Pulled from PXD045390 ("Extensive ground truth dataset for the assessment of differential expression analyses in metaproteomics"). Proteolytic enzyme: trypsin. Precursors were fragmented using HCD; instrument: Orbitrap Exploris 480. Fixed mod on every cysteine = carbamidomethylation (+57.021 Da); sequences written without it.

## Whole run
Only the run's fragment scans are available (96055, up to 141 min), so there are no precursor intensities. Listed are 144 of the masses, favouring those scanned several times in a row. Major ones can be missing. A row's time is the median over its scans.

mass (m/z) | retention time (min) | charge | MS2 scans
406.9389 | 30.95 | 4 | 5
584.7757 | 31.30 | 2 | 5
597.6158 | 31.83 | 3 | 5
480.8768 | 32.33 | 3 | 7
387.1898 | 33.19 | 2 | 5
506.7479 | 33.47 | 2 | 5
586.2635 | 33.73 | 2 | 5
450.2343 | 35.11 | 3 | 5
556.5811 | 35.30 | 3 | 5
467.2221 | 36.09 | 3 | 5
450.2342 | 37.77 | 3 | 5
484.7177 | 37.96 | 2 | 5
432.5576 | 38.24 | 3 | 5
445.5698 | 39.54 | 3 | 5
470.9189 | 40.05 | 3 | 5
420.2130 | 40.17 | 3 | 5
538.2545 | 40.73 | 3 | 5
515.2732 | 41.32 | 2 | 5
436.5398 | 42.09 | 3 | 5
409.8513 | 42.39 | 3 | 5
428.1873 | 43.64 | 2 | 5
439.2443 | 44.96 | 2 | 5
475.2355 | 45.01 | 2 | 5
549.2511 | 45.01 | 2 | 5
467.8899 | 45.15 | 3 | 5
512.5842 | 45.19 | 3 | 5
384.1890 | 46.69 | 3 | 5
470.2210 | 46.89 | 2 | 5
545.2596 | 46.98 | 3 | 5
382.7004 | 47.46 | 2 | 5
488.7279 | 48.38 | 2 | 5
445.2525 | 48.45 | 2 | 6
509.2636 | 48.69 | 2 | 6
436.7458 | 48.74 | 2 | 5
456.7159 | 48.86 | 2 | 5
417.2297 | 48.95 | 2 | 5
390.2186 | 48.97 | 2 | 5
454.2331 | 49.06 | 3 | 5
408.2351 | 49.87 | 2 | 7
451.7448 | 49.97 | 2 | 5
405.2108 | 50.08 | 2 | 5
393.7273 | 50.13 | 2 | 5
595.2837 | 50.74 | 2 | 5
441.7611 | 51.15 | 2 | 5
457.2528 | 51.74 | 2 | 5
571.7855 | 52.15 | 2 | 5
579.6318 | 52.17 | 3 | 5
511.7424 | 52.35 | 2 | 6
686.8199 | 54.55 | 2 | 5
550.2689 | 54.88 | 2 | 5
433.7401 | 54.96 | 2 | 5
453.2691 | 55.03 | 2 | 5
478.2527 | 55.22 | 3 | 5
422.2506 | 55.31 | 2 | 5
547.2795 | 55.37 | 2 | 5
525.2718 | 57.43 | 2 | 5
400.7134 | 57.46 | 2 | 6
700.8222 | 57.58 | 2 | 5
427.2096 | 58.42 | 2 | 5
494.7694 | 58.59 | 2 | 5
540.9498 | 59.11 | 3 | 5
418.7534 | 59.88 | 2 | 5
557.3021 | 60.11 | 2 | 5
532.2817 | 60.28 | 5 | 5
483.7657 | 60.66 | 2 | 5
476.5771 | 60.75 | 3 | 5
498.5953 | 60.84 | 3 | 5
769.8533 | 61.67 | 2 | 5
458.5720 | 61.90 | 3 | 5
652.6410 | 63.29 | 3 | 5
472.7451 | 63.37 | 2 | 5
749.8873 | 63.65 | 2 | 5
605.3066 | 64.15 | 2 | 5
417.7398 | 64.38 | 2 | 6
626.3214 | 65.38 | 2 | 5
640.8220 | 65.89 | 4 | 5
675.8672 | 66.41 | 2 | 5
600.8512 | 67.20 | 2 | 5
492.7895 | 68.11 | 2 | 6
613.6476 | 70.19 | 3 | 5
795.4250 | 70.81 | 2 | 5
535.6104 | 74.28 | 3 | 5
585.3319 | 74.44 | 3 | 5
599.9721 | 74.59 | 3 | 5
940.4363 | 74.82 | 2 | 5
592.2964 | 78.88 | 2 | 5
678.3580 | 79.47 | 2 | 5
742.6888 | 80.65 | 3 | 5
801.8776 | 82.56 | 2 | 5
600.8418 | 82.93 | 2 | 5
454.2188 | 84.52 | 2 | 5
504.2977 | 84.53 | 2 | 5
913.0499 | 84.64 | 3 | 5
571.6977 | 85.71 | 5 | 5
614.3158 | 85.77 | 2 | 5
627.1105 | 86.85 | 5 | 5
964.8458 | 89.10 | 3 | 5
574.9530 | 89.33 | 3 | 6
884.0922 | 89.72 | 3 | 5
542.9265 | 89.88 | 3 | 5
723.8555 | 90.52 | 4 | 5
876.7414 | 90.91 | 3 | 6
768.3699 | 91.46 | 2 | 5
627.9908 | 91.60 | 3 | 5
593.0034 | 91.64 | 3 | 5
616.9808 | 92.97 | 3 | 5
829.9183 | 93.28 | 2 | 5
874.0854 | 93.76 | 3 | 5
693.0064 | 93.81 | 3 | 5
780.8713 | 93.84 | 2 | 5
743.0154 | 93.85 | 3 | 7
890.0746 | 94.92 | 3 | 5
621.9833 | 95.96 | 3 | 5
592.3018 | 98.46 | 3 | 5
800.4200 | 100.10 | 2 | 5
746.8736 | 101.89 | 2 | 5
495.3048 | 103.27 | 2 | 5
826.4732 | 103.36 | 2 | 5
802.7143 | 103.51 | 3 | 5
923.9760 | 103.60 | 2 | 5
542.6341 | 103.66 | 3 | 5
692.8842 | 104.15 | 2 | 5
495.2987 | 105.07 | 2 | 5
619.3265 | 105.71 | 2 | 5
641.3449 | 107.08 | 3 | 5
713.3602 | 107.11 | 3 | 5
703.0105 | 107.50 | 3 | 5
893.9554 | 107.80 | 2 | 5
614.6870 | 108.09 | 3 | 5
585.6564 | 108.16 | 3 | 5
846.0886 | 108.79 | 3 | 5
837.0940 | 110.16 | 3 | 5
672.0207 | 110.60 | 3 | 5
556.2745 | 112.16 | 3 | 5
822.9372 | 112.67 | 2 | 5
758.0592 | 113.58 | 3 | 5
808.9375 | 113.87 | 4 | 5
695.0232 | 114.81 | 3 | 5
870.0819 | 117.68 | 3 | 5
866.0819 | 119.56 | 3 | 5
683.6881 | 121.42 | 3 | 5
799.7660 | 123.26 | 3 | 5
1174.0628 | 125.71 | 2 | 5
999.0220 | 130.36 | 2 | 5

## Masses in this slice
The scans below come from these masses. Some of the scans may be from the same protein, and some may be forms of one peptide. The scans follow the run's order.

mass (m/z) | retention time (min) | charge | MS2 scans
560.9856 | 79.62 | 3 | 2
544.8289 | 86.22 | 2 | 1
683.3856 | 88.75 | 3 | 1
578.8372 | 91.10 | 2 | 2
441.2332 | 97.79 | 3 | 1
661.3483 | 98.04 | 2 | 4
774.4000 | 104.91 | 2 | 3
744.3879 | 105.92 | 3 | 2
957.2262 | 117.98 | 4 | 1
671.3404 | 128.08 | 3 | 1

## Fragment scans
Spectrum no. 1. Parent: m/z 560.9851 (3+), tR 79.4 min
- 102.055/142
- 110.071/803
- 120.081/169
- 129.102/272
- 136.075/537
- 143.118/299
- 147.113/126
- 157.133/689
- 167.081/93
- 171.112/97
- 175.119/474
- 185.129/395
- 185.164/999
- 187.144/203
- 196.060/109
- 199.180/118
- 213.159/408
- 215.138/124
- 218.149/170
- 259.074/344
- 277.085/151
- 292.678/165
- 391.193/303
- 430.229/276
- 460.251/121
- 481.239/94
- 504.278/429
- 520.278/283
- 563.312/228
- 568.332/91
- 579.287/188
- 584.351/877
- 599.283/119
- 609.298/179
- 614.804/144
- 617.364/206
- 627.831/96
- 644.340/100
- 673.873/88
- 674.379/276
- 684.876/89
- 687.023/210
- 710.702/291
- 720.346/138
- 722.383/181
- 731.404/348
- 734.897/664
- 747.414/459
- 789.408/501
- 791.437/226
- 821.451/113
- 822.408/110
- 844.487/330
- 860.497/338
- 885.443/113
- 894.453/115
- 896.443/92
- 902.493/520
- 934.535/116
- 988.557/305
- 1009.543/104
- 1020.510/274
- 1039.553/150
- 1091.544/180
ID: VLTIEHQIYPQALR
Certainty: 0.99
Other possibilities: none
Source protein: Phosphoribosylglycinamide formyltransferase (purN, Q1MIX0, Rhizobium johnstonii)
Peak annotations: 185.16: a2, 584.35: y5, 110.07: immonium H, 157.13: int(AL-CO), 734.90: y12++, 136.08: immonium Y, 175.12: y1, 747.41: y6, 213.16: b2, 185.13: int(AL), 860.50: y7, 988.56: y8, 563.31: y9++, 791.44: y13++, 187.14: int(LT-CO), 292.68: y5++, 102.06: immonium E, 215.14: int(LT), 934.54: b8, 821.45: b7, 627.83: y10++, 481.24: int(TIEH)

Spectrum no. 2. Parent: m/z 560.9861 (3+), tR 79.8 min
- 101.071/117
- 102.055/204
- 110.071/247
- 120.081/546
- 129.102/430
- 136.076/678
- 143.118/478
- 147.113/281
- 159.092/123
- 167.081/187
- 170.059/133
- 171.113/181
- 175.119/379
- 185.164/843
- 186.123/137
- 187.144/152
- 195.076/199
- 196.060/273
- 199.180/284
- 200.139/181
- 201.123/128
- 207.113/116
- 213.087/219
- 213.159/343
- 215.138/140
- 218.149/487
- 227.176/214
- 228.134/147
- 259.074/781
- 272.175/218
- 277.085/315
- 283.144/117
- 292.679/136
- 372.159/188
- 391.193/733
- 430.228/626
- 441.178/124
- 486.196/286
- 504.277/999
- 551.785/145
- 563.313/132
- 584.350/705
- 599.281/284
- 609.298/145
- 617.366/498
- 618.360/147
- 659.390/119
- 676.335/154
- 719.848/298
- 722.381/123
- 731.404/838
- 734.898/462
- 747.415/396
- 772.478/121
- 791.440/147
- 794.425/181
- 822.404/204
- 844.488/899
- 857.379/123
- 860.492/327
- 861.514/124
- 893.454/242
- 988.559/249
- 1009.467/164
Same precursor as scan 1 and at about the same time. Shared peaks include that scan's y5, y5++, y6, y7, y8, y9++, y12++ and y13++.
ID: VLTIEHQIYPQALR
Certainty: 0.99
Other possibilities: none
Source protein: Phosphoribosylglycinamide formyltransferase (purN, Q1MIX0, Rhizobium johnstonii)
Peak annotations: 185.16: a2, 584.35: y5, 136.08: immonium Y, 734.90: y12++, 747.42: y6, 175.12: y1, 213.16: b2, 860.49: y7, 988.56: y8, 110.07: immonium H, 102.06: immonium E, 791.44: y13++, 292.68: y5++, 563.31: y9++, 101.07: immonium Q

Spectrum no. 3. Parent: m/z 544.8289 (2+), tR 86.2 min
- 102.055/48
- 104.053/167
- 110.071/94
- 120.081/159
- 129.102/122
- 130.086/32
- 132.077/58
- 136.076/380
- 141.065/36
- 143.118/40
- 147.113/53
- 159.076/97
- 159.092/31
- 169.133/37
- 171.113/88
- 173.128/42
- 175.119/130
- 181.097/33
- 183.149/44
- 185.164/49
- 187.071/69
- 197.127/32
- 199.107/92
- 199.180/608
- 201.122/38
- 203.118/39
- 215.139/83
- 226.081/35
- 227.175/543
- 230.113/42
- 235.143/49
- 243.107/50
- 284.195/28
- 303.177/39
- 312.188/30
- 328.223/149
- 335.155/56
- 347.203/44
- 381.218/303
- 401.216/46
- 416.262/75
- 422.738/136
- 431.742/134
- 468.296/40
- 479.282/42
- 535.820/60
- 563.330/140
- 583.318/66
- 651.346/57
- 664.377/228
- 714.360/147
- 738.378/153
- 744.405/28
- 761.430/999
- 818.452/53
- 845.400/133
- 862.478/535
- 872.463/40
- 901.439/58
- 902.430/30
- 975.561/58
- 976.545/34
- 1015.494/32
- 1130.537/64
ID: LLTPTFIQR
Certainty: 0.99
Other possibilities: none
Source protein: Phosphoribosylglycinamide formyltransferase (purN, Q1MIX0, Rhizobium johnstonii)
Peak annotations: 761.43: y6, 199.18: a2, 227.18: b2, 862.48: y7, 381.22: y6++, 664.38: y5, 120.08: immonium F, 328.22: b3, 563.33: y4, 422.74: y7-H2O++, 431.74: y7++, 175.12: y1, 199.11: int(TP), 171.11: int(TP-CO), 215.14: int(LT), 416.26: y3, 535.82: precursor-H2O++, 975.56: y8, 479.28: y8-H2O++, 303.18: y2, 181.10: int(TP-H2O), 197.13: int(LT-H2O), 744.41: y6-NH3
Probably co-isolated: NQYVDGLMMDAHLK (3+, m/z 545.59): 147.11: y1, 243.11: b2, 468.30: y4, 583.32: y5, 714.36: y6, 845.40: y7, 1130.54: y10

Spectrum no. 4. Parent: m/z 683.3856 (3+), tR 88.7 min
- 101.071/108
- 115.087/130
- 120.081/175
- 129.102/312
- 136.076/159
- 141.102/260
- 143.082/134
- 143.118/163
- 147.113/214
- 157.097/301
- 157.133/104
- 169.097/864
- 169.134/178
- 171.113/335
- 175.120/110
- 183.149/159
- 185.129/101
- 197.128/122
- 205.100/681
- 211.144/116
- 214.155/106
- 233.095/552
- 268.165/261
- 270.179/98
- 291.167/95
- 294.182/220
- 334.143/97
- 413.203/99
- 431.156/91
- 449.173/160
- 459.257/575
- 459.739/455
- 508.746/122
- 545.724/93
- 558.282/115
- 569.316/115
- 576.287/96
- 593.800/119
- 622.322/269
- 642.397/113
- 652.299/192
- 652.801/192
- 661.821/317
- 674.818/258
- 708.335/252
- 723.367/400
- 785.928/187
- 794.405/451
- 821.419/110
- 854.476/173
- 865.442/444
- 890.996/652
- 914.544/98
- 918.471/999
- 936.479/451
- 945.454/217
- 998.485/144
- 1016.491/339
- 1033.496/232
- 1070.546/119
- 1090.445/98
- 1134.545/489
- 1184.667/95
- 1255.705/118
ID: APVPLSDIAAAQSGKPIGLDK
Certainty: 0.90
Other possibilities: none
Source protein: Transmembrane transporter (RL0896, Q1MKW1, Rhizobium johnstonii)
Peak annotations: 169.10: b2, 891.00: y18++, 129.10: y1-H2O, 268.17: b3, 141.10: a2, 147.11: y1, 785.93: y16++, 1255.71: y13, 101.07: immonium Q, 1184.67: y12
Probably co-isolated: VAVSTDGTVDAVAAATYPASGK (3+, m/z 684.35): 171.11: b2, 291.17: y3, 459.26: y5, 622.32: y6, 723.37: y7, 794.41: y8, 865.44: y9, 936.48: y10, 945.45: b10, 1016.49: b11

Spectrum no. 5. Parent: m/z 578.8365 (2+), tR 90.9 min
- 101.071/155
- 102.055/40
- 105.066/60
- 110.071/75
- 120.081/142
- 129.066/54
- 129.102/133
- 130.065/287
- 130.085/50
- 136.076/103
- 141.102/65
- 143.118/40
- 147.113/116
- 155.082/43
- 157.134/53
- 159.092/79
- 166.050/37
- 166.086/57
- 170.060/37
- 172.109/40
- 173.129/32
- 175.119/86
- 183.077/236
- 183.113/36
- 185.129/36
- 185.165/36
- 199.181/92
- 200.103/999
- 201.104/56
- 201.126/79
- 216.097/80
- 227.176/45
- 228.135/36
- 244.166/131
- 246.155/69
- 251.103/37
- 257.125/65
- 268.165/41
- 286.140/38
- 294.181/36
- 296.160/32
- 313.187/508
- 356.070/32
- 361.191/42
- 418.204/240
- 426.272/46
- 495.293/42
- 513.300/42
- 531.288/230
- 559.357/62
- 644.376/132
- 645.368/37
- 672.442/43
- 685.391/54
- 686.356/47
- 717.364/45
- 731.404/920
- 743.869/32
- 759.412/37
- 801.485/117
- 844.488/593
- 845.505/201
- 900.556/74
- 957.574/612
ID: AQLISLIGDRA
Certainty: 0.99
Other possibilities: none
Source protein: Phosphoribosylglycinamide formyltransferase (purN, Q1MIX0, Rhizobium johnstonii)
Peak annotations: 200.10: b2, 731.40: y7, 957.57: y9, 844.49: y8, 313.19: b3, 418.20: y4, 183.08: b2-NH3, 531.29: y5, 101.07: immonium Q, 644.38: y6, 199.18: int(LI-CO), 246.16: y2, 426.27: b4, 227.18: int(LI), 513.30: b5, 495.29: b5-H2O, 172.11: a2, 286.14: int(IGD), 296.16: b3-NH3

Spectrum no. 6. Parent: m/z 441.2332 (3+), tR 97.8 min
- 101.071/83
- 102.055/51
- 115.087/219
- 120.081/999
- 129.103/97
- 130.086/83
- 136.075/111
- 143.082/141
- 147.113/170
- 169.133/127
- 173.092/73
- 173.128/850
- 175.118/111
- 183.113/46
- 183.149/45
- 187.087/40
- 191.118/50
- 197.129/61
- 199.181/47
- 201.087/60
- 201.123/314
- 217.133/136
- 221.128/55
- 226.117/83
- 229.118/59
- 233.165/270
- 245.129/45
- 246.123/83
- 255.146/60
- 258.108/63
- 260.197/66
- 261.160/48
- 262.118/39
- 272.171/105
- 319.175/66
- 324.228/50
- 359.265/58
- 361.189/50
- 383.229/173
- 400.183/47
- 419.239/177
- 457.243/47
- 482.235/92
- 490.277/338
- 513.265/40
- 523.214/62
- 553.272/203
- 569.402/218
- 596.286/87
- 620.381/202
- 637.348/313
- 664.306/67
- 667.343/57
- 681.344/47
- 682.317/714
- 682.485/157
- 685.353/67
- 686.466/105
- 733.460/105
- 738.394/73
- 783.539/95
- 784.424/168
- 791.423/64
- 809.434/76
ID: AAAEGIATFAFPR
Certainty: 0.99
Other possibilities: none
Source protein: Phosphoribosylglycinamide formyltransferase (purN, Q1MIX0, Rhizobium johnstonii)
Peak annotations: 120.08: immonium F, 490.28: y4, 637.35: y5, 115.09: a2, 419.24: y3, 143.08: b2, 175.12: y1, 272.17: y2, 809.43: y7, 738.39: y6, 685.35: b8, 319.18: y5++, 791.42: y7-H2O, 258.11: int(AEG), 255.15: y2-NH3, 667.34: b8-H2O, 102.06: immonium E, 361.19: y6-NH3++, 400.18: b5, 513.27: b6

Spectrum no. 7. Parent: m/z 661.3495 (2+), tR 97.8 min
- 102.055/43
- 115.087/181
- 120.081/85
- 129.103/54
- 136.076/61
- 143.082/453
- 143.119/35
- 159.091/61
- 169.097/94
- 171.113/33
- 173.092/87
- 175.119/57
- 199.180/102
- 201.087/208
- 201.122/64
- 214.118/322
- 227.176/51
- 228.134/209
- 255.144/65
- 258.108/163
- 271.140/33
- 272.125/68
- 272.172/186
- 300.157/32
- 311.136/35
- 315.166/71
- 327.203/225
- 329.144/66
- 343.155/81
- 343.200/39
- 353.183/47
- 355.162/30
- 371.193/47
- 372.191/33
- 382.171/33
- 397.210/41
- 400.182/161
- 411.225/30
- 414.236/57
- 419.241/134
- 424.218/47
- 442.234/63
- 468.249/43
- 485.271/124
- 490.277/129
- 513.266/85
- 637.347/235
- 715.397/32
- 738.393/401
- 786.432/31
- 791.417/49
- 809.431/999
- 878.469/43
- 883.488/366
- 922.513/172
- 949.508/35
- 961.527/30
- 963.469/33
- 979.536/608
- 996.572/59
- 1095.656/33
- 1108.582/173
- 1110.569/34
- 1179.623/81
The same neutral mass as scan 6, at another charge and at about the same time. The peaks in common include that scan's b6, y1, y2, y3, y4, y5, y6 and y7.
ID: AAAEGIATFAFPR
Certainty: 0.99
Other possibilities: none
Source protein: Phosphoribosylglycinamide formyltransferase (purN, Q1MIX0, Rhizobium johnstonii)
Peak annotations: 809.43: y7, 979.54: y9, 143.08: b2, 738.39: y6, 214.12: b3, 637.35: y5, 201.09: int(AE), 272.17: y2, 115.09: a2, 1108.58: y10, 922.51: y8, 258.11: int(AEG), 400.18: b5, 419.24: y3, 490.28: y4, 485.27: a6, 173.09: int(AT), 120.08: immonium F, 513.27: b6, 1179.62: y11, 272.13: int(AAE), 329.14: int(AAEG), 255.14: y2-NH3, 175.12: y1, 791.42: y7-H2O, 371.19: int(AEGI), 102.06: immonium E, 343.20: int(GIAT), 143.12: int(GI-CO), 372.19: a5, 171.11: int(GI), 382.17: b5-H2O, 300.16: int(EGI), 961.53: y9-H2O
Probably co-isolated: INVLPPVLSGGEK (2+, m/z 661.89): 228.13: b2, 327.20: b3, 786.43: y8, 883.49: y9, 996.57: y10

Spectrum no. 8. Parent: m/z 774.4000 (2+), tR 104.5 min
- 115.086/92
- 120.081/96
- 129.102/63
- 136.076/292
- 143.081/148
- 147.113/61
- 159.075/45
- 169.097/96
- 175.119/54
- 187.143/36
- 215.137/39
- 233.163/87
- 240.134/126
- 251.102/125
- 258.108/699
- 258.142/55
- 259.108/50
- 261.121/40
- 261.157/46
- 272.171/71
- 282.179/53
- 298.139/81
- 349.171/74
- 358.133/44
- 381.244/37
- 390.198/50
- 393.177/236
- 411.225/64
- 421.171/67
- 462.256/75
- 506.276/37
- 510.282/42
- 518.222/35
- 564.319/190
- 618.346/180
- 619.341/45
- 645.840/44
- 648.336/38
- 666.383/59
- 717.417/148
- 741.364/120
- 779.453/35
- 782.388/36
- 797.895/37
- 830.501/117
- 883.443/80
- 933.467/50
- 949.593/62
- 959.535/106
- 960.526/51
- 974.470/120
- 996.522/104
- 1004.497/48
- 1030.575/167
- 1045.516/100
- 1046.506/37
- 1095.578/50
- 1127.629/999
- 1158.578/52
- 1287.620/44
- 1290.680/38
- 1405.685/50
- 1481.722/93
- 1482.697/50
ID: AADYPAEIVGVISDK
Certainty: 0.99
Other possibilities: none
Source protein: Phosphoribosylglycinamide formyltransferase (purN, Q1MIX0, Rhizobium johnstonii)
Peak annotations: 1127.63: y11, 258.11: b3, 136.08: immonium Y, 393.18: a4, 564.32: y11++, 618.35: y6, 1030.58: y10, 717.42: y7, 143.08: b2, 830.50: y8, 959.54: y9, 169.10: int(PA), 115.09: a2, 298.14: int(PAE), 462.26: y4, 349.17: y3, 421.17: b4, 411.23: int(PAEI), 129.10: y1-H2O, 147.11: y1, 261.12: int(YP), 1290.68: y12, 518.22: b5

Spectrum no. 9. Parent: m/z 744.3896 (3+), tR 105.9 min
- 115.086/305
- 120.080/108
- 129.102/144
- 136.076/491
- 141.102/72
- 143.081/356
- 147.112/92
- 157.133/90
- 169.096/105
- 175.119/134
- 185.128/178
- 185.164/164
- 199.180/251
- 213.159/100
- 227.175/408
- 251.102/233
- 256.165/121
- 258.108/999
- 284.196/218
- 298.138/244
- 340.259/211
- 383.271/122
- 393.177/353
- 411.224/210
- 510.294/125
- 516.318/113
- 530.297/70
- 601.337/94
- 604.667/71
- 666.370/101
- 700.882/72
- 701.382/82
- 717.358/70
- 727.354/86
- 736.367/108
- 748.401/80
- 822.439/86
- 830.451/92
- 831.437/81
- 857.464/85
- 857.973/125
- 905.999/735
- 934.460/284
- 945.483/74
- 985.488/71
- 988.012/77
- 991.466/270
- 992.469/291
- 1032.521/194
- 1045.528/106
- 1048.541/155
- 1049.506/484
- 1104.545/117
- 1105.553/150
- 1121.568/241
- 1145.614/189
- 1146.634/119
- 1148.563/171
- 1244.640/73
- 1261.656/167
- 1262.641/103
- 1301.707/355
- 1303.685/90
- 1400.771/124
Compared with scan 8, the neutral mass is about 683.36 Da heavier. Shared peaks include that scan's b2, b3 and y1. Shifted by that mass, divided by the ion's charge: scan 8's y3 to 1032.52 (y11 here), y4 to 1145.61 (y12 here), y6 to 1301.71 (y14 here), y7 to 1400.77 (y15 here), y11++ to 906.00 (y19++ here).
ID: AADYPAEIVGVISDKADAGGLAK
Certainty: 0.99
Other possibilities: none
Source protein: Phosphoribosylglycinamide formyltransferase (purN, Q1MIX0, Rhizobium johnstonii)
Peak annotations: 258.11: b3, 906.00: y19++, 136.08: immonium Y, 143.08: b2, 1301.71: y14, 115.09: a2, 298.14: int(PAE), 411.22: int(PAEI), 1032.52: y11, 1145.61: y12, 129.10: y1-H2O, 510.29: int(PAEIV), 1400.77: y15, 256.17: int(VGV), 516.32: y6, 147.11: y1, 857.46: y18++, 701.38: y15++ iso1, 945.48: y10, 700.88: y15++
Probably co-isolated: IILVDGEFAGAINR (2+, m/z 744.42): 175.12: y1, 227.18: b2, 340.26: b3, 601.34: y6, 1148.56: y11, 1261.66: y12

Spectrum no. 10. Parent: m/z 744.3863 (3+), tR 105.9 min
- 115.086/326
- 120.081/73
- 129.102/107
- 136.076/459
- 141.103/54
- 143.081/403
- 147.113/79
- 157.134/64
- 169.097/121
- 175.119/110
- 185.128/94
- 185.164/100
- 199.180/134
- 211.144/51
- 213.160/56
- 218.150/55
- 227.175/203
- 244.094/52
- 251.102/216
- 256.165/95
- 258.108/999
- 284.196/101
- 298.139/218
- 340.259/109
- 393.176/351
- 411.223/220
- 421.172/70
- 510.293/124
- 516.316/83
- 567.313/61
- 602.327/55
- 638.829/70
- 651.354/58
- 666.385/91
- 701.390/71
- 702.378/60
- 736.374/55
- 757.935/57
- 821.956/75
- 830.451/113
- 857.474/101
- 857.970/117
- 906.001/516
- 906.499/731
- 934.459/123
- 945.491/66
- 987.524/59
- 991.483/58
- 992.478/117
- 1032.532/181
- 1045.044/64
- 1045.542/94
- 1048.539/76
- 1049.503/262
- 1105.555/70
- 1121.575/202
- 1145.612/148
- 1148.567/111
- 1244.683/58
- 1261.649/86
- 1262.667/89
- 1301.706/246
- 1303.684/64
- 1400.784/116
Same precursor as scan 9 and at about the same time. Recurring here: that scan's y6, y10, y11, y12, y14, y15, y18++ and y19++.
ID: AADYPAEIVGVISDKADAGGLAK
Certainty: 0.99
Other possibilities: none
Source protein: Phosphoribosylglycinamide formyltransferase (purN, Q1MIX0, Rhizobium johnstonii)
Peak annotations: 258.11: b3, 906.50: y19++ iso1, 906.00: y19++, 136.08: immonium Y, 143.08: b2, 393.18: a4, 115.09: a2, 1301.71: y14, 411.22: int(PAEI), 298.14: int(PAE), 1032.53: y11, 1145.61: y12, 510.29: int(PAEIV), 169.10: int(PA), 857.97: y18++ iso1, 1400.78: y15, 129.10: y1-H2O, 857.47: y18++, 185.16: int(IV-CO), 256.17: int(VGV), 1045.54: y21++ iso1, 185.13: int(LA), 516.32: y6, 147.11: y1, 821.96: y17++, 421.17: b4, 945.49: y10, 157.13: int(LA-CO), 1045.04: y21++, 567.31: int(PAEIVG), 702.38: y8, 987.52: y20++, 1244.68: y13, 651.35: y14++, 213.16: int(IV), 218.15: y2, 141.10: int(PA-CO), 244.09: int(DAG)
Probably co-isolated: IILVDGEFAGAINR (2+, m/z 744.42): 175.12: y1, 227.18: b2, 340.26: b3, 1049.50: y10, 1148.57: y11, 1261.65: y12

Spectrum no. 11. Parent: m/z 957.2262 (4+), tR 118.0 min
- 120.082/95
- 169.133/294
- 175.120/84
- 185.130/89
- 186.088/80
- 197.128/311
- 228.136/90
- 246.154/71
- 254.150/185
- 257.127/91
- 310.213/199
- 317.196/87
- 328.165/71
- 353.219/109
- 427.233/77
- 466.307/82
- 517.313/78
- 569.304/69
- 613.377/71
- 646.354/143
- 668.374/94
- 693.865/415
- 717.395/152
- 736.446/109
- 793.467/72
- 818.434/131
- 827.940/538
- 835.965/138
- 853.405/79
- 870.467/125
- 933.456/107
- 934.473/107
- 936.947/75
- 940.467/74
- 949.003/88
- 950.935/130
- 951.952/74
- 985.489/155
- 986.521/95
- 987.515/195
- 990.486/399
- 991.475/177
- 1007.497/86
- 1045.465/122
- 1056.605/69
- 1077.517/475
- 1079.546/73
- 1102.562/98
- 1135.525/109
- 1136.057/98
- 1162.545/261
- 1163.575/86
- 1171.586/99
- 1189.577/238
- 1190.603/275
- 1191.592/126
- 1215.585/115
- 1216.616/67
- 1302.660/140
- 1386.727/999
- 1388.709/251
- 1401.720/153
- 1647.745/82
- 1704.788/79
ID: IAGCTVHFVTEGMDEGPVIGQAAVPVLSGDTAESLAAR
Certainty: 0.90
Other possibilities: none
Source protein: Phosphoribosylglycinamide formyltransferase (purN, Q1MIX0, Rhizobium johnstonii)
Peak annotations: 1386.73: y14, 1077.52: y11, 693.87: y14++, 990.49: y10, 197.13: int(PV), 169.13: int(PV-CO), 1190.60: y12, 1162.55: b23-NH3++, 310.21: int(PVI), 254.15: int(GPV), 985.49: b9, 717.40: y7, 646.35: y6, 818.43: y8, 950.94: b18++, 1215.59: b11, 1135.53: b22++, 933.46: y9, 120.08: immonium F, 257.13: int(GQA), 185.13: b2, 317.20: y3, 175.12: y1, 1647.75: b15, 186.09: int(GQ), 517.31: y5, 328.17: int(GQAA), 246.15: y2

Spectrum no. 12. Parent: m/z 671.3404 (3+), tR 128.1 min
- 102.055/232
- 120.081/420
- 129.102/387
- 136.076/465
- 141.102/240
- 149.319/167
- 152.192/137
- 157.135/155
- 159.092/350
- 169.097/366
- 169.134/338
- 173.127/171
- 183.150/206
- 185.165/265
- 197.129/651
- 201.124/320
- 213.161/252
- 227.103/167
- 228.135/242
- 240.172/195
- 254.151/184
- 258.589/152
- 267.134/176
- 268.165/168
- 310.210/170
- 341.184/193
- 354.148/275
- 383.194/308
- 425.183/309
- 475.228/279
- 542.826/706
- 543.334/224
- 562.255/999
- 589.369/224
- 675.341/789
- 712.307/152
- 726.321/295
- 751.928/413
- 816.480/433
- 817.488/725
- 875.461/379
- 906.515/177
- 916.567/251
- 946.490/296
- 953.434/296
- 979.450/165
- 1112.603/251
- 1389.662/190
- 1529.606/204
ID: AGVPDDIGPMIASLLSDANR
Certainty: 0.90
Other possibilities: none
Source protein: Short-chain dehydrogenase/reductase (RL1343, Q1MJM0, Rhizobium johnstonii)
Peak annotations: 562.26: y5, 675.34: y6, 875.46: y8, 383.19: int(DIGP), 946.49: y9, 953.43: b10, 475.23: y4, 228.14: b3, 254.15: int(GVP), 268.17: int(IGP)

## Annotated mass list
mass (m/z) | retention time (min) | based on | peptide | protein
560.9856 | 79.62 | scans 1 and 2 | VLTIEHQIYPQALR | purN
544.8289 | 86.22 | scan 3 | LLTPTFIQR | purN
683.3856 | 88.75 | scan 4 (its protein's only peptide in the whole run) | APVPLSDIAAAQSGKPIGLDK | Transmembrane transporter (Q1MKW1) (rests on one peptide)
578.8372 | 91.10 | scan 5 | AQLISLIGDRA | purN
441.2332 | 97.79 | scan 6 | AAAEGIATFAFPR | purN
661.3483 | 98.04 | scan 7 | AAAEGIATFAFPR | purN
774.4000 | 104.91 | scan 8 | AADYPAEIVGVISDK | purN
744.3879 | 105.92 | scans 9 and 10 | AADYPAEIVGVISDKADAGGLAK | purN
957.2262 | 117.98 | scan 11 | IAGCTVHFVTEGMDEGPVIGQAAVPVLSGDTAESLAAR | purN
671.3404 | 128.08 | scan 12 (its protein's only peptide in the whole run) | AGVPDDIGPMIASLLSDANR | Short-chain dehydrogenase/reductase (Q1MJM0) (rests on one peptide)

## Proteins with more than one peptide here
- Scans 1, 2, 3, 5, 6, 7, 8, 9, 10 and 11: 7 peptides of Phosphoribosylglycinamide formyltransferase (purN, Q1MIX0, Rhizobium johnstonii). These scans cover residues 28-63, 96-104, 136-187 and 213-223 of its 223 residues.